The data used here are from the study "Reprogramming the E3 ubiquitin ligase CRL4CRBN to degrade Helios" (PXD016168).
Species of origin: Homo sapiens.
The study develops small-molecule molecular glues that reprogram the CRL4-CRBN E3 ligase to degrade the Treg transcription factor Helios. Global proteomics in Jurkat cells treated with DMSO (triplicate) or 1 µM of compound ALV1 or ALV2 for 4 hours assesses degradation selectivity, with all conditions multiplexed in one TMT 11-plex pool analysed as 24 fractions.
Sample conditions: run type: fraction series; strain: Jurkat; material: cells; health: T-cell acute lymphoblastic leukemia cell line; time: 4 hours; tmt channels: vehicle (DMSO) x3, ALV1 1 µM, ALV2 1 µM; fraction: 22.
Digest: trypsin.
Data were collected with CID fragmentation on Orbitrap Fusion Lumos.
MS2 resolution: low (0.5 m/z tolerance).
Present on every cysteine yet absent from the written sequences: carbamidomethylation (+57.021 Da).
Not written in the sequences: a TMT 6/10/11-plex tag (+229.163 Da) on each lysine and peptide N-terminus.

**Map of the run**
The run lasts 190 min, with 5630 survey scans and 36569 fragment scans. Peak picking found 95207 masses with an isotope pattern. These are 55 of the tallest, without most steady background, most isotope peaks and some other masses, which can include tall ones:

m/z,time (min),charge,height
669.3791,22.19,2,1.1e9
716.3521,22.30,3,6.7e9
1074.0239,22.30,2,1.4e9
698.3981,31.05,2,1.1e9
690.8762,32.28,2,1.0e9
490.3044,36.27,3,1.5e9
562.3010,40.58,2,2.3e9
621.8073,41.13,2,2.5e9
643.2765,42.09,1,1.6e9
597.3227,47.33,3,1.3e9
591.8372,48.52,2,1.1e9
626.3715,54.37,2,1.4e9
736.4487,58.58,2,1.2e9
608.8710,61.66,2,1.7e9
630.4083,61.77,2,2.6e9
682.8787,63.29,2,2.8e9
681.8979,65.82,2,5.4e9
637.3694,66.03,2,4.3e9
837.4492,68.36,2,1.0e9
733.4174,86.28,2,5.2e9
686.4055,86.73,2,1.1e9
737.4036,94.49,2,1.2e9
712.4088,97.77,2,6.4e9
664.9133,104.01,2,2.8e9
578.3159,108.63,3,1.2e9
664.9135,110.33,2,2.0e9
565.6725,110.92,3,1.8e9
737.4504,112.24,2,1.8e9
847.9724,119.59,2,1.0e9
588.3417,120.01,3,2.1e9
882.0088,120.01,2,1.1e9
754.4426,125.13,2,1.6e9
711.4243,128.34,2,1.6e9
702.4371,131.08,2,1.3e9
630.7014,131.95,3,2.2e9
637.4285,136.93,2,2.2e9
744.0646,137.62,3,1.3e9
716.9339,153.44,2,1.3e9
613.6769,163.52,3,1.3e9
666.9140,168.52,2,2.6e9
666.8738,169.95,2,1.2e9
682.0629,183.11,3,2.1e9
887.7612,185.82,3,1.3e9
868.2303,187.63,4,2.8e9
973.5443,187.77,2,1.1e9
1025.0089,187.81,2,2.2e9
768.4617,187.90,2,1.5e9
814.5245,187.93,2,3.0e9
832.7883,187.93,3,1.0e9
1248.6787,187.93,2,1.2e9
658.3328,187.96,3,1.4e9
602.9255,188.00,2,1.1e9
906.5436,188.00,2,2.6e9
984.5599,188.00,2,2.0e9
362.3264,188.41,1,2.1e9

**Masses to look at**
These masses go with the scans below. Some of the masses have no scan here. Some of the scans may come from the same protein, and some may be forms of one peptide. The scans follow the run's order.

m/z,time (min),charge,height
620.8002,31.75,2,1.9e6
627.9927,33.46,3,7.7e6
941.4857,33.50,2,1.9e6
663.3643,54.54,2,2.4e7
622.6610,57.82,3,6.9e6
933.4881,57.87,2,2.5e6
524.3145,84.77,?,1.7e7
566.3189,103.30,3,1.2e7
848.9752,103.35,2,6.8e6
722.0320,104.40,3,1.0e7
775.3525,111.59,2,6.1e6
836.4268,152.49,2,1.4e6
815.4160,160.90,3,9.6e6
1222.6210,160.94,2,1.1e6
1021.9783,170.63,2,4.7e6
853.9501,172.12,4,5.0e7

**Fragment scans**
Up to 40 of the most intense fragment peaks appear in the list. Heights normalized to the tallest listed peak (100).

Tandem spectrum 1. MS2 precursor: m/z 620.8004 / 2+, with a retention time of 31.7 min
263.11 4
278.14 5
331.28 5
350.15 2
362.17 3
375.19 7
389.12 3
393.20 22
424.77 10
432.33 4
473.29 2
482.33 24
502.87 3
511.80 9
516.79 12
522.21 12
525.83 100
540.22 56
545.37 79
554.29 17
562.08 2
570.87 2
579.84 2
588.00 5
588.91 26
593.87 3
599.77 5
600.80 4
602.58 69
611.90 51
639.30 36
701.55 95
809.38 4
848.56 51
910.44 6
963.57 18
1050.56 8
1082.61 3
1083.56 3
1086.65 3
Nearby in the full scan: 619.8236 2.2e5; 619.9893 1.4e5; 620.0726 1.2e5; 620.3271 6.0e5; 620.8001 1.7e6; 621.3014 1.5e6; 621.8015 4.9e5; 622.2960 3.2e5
Call: TTGIVM[Oxidation]DSGD, 0.99
From: Actin, cytoplasmic 2 (ACTG1, P63261) (or a close relative)
Ion assignments: 701.55 is b5, 602.58 is b4, 540.22 is y5, 611.90 is prec-H2O++, 848.56 is b6, 639.30 is y6, 393.20 is y4, 963.57 is b7, 522.21 is y5-H2O, 1050.56 is b8, 375.19 is y4-H2O, 910.44 is y9, 331.28 is b1, 278.14 is y3, 432.33 is b2, 809.38 is y8

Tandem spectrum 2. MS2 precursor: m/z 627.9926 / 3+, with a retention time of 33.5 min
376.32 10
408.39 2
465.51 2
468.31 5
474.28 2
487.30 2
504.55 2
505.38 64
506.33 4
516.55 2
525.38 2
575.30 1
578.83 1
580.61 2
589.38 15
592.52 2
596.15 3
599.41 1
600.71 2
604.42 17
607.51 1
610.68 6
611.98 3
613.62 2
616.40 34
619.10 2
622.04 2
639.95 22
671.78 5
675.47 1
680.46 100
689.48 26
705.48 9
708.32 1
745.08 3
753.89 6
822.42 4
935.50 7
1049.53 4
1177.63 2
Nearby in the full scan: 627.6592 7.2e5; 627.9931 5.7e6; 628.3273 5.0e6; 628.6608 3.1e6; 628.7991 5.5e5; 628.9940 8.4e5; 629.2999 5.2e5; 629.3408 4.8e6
Call: EM[Oxidation]SDNLNQTVEK, 0.99
From: Tudor domain-containing protein 7 (TDRD7, Q8NHU6)
Ion assignments: 505.38 is y2, 639.95 is b9++, 604.42 is y3, 589.38 is b8++, 376.32 is y1, 705.48 is y4, 935.50 is b6, 468.31 is b6++, 506.33 is b2, 1049.53 is b7, 822.42 is b5, 745.08 is b11-H2O++, 465.51 is y6-H2O++, 525.38 is b7++, 474.28 is y6++, 1177.63 is b8, 708.32 is b4

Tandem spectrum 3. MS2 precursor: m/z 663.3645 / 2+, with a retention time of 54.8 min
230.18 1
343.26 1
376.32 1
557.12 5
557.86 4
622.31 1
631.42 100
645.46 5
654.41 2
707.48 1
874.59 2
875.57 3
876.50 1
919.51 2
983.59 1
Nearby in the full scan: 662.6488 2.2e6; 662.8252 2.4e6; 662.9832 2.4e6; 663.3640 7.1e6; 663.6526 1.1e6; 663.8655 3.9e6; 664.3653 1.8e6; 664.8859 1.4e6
Call: IM[Oxidation]EAMEK, 0.80; alternatively IMEAM[Oxidation]EK, 0.10
The doubt is over which residue is modified.
From: Peptidyl-prolyl cis-trans isomerase NIMA-interacting 4 (PIN4, Q9Y237)
Ion assignments, taking the likeliest candidate: 376.32 is y1, 343.26 is b1

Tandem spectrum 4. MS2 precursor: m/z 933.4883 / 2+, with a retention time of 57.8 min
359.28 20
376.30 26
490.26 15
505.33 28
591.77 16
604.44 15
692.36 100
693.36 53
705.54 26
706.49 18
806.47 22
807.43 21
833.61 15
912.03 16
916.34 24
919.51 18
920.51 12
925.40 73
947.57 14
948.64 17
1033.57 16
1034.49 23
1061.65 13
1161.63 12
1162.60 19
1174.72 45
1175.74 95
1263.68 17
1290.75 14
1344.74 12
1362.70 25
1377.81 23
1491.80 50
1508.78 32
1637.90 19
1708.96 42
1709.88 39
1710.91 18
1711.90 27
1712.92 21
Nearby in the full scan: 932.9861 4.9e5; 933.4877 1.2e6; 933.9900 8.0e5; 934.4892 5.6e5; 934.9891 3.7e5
Relative to scan 2, the neutral mass is about 15.99 Da lighter. Recurring here: that scan's y1, y2, y3 and y4. Moved by the same mass: that scan's b2 to 490.26, b4 to 692.36, b5 to 806.47, b6 to 919.51, b7 to 1033.57.
Call: EMSDNLNQTVEK, 0.99
From: Tudor domain-containing protein 7 (TDRD7, Q8NHU6)
Ion assignments: 692.36 is b4, 925.40 is prec-NH3++, 693.36 is b4 isotope, 1174.72 is y8, 505.33 is y2, 705.54 is y4, 376.30 is y1, 806.47 is b5, 359.28 is b1, 919.51 is b6, 1033.57 is b7, 490.26 is b2, 604.44 is y3, 833.61 is y5, 947.57 is y6, 1344.74 is b10-NH3, 920.51 is b6 isotope, 1161.63 is b8

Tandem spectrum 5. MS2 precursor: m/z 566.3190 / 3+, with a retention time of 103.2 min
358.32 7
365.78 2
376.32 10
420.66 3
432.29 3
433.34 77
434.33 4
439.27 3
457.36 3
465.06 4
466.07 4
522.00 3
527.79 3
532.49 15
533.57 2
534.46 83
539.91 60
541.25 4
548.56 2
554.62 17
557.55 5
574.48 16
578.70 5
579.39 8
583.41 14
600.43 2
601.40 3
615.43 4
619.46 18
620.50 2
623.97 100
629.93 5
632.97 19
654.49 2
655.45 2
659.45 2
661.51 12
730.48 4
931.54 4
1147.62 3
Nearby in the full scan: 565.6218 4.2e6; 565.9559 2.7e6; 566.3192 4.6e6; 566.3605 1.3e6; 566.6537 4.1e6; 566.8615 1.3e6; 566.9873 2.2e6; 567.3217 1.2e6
Call: QPGFASNFSVGK, 0.99
From: Tudor domain-containing protein 7 (TDRD7, Q8NHU6)
Ion assignments: 623.97 is b10-H2O++, 433.34 is y2, 539.91 is b8++, 632.97 is b10++, 619.46 is y4, 574.48 is b9-H2O++, 532.49 is y3, 583.41 is b9++, 661.51 is b11++ or y11-H2O++, 376.32 is y1, 434.33 is y2 isotope, 730.48 is b5, 931.54 is b7, 1147.62 is b9-H2O, 601.40 is y4-H2O, 457.36 is b7-H2O++, 659.45 is b4, 620.50 is y4 isotope, 533.57 is y3 isotope

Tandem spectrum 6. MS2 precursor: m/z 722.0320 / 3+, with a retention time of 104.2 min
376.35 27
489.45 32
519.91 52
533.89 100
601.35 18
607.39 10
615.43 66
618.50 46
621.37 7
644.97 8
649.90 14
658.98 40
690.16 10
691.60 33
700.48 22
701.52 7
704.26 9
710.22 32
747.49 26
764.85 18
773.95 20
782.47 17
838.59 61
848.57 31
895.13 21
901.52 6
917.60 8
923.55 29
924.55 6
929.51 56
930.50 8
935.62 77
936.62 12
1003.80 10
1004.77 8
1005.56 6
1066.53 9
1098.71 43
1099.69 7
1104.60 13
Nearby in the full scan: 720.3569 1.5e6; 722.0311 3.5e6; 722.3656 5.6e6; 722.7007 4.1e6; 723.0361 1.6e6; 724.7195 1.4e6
Call: SAFSCFHYSTEEIK, 0.99
From: Mitochondrial intermembrane space import and assembly protein 40 (CHCHD4, Q8N4Q1)
Ion assignments: 533.89 is b7++, 935.62 is y6, 615.43 is b8++, 838.59 is b12++, 929.51 is b6, 618.50 is y3, 1098.71 is y7, 658.98 is b9++, 489.45 is y2, 848.57 is y5, 376.35 is y1, 747.49 is y4, 700.48 is b10-H2O++, 895.13 is b13++, 773.95 is b11++, 764.85 is b11-H2O++, 782.47 is b5, 649.90 is b9-H2O++, 936.62 is y6 isotope, 1066.53 is b7, 917.60 is y6-H2O, 930.50 is b6 isotope, 1099.69 is y7 isotope, 901.52 is a6

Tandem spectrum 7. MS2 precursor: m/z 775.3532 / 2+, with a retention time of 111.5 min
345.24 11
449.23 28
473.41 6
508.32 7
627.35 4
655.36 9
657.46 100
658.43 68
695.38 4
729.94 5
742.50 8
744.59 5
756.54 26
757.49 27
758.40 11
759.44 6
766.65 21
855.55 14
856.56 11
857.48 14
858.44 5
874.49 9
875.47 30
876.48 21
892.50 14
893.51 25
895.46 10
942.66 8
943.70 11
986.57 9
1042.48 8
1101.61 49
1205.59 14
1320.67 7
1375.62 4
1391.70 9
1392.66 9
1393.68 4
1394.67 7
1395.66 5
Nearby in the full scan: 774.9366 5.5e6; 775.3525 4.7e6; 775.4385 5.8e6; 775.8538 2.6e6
Call: DYFSLMDCNR, 0.99
From: Iron-sulfur cluster co-chaperone protein HscB (HSCB, Q8IWL3)
Ion assignments: 1101.61 is b7, 449.23 is y3, 766.65 is prec-H2O++, 1205.59 is y9, 855.55 is b5, 345.24 is b1, 895.46 is y7, 655.36 is b3, 986.57 is b6, 742.50 is b4, 1042.48 is y8, 508.32 is b2, 1375.62 is b9, 695.38 is y5, 627.35 is a3

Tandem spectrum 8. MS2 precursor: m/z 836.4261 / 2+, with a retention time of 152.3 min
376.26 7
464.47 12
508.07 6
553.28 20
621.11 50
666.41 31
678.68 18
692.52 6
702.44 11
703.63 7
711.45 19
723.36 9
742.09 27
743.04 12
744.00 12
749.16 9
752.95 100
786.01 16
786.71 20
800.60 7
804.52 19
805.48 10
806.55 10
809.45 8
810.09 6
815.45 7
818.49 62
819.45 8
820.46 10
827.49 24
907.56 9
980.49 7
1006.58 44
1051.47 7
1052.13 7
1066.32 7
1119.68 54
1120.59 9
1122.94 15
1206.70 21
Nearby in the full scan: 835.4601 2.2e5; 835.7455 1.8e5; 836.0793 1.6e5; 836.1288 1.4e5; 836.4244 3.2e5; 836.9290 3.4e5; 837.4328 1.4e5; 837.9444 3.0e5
Call: DLYANTVLSGGTTM, 0.99
From: Actin, cytoplasmic 2 (ACTG1, P63261) (or a close relative)
Ion assignments: 1119.68 is b8, 1006.58 is b7, 666.41 is y7, 827.49 is prec-H2O++, 1206.70 is b9, 553.28 is y6, 1120.59 is b8 isotope, 907.56 is b6, 1051.47 is y11, 980.49 is y10, 692.52 is b4

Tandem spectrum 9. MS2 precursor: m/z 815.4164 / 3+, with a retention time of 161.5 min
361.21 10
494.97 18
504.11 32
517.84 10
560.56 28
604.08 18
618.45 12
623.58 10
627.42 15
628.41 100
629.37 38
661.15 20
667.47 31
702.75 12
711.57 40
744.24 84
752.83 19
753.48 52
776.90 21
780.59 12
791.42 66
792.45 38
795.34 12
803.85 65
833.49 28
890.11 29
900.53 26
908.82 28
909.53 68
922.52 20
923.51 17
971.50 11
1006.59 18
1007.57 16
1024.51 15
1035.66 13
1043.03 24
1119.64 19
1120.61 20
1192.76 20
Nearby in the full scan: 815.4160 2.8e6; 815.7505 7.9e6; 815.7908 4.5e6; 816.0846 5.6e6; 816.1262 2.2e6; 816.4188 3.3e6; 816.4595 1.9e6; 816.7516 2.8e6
Call: DLYANTVLSGGTTMYPGIADR, 0.90
From: Actin, cytoplasmic 2 (ACTG1, P63261) (or a close relative)
Ion assignments: 628.41 is y6, 791.42 is y7, 711.57 is b12++, 792.45 is y7 isotope, 629.37 is y6 isotope, 1043.03 is b18++, 922.52 is y8, 661.15 is b11++, 1119.64 is b8, 1006.59 is b7, 361.21 is y3, 623.58 is b10-H2O++

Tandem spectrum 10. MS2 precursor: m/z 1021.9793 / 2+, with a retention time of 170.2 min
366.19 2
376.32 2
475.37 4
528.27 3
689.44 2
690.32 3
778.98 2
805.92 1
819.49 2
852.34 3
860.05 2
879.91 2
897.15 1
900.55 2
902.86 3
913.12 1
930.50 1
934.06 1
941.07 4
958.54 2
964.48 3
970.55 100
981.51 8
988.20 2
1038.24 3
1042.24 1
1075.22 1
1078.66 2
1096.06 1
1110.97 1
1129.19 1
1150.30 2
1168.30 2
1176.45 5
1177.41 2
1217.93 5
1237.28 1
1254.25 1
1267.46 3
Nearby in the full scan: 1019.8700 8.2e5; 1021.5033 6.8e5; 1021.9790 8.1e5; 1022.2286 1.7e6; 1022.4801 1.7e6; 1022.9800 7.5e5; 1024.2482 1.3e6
Call: none found

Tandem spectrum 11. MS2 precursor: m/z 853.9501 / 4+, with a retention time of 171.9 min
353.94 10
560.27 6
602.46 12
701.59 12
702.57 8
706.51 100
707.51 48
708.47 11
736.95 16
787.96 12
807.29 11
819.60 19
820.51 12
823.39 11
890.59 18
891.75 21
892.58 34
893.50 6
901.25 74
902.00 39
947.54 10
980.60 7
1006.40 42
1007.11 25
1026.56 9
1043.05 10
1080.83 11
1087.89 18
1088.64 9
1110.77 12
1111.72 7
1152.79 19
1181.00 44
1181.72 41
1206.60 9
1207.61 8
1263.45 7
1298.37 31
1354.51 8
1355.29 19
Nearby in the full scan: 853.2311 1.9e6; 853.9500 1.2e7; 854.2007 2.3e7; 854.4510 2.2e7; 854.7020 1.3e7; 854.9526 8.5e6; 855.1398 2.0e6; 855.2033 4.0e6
Call: TTGIVMDSGDGVTHTVPIYEGYALPHAILR, 0.90
From: Actin, cytoplasmic 2 (ACTG1, P63261) (or a close relative)
Ion assignments: 706.51 is y6, 901.25 is b16++, 707.51 is y6 isotope, 1181.00 is b21++, 1006.40 is b18++, 819.60 is y7, 1087.89 is b19++, 890.59 is y8, 820.51 is y7 isotope, 701.59 is b5, 1110.77 is y10, 602.46 is b4, 807.29 is y14++, 947.54 is b7, 353.94 is y6++, 1206.60 is b10, 1354.51 is b24++, 1207.61 is b10 isotope, 1111.72 is y10 isotope

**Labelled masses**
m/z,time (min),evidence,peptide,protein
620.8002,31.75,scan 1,TTGIVM[Oxidation]DSGD,ACTG1 (or a close relative)
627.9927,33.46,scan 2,EM[Oxidation]SDNLNQTVEK,TDRD7
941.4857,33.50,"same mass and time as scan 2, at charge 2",EM[Oxidation]SDNLNQTVEK,TDRD7
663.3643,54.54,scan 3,IM[Oxidation]EAMEK (site uncertain),PIN4
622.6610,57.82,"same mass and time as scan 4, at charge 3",EMSDNLNQTVEK,TDRD7
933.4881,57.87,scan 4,EMSDNLNQTVEK,TDRD7
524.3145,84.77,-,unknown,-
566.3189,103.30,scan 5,QPGFASNFSVGK,TDRD7
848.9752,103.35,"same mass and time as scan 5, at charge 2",QPGFASNFSVGK,TDRD7
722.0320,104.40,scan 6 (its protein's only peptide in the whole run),SAFSCFHYSTEEIK,CHCHD4 (rests on one peptide)
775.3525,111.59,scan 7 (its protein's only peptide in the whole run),DYFSLMDCNR,HSCB (rests on one peptide)
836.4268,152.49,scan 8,DLYANTVLSGGTTM,ACTG1 (or a close relative)
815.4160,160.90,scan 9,DLYANTVLSGGTTMYPGIADR,ACTG1 (or a close relative)
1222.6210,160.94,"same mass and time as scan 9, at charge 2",DLYANTVLSGGTTMYPGIADR,ACTG1 (or a close relative)
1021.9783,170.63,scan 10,unknown,-
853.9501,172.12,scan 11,TTGIVMDSGDGVTHTVPIYEGYALPHAILR,ACTG1 (or a close relative)

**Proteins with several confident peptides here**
- Scans 1, 8, 9 and 11: 4 peptides of Actin, cytoplasmic 2 (ACTG1, P63261). These scans cover residues 148-177 and 292-312 of its 375 residues. Each could also come from a close relative.
- Scans 2, 4 and 5: 2 peptides of Tudor domain-containing protein 7 (TDRD7, Q8NHU6). These scans cover residues 125-136 and 210-221 of its 1098 residues.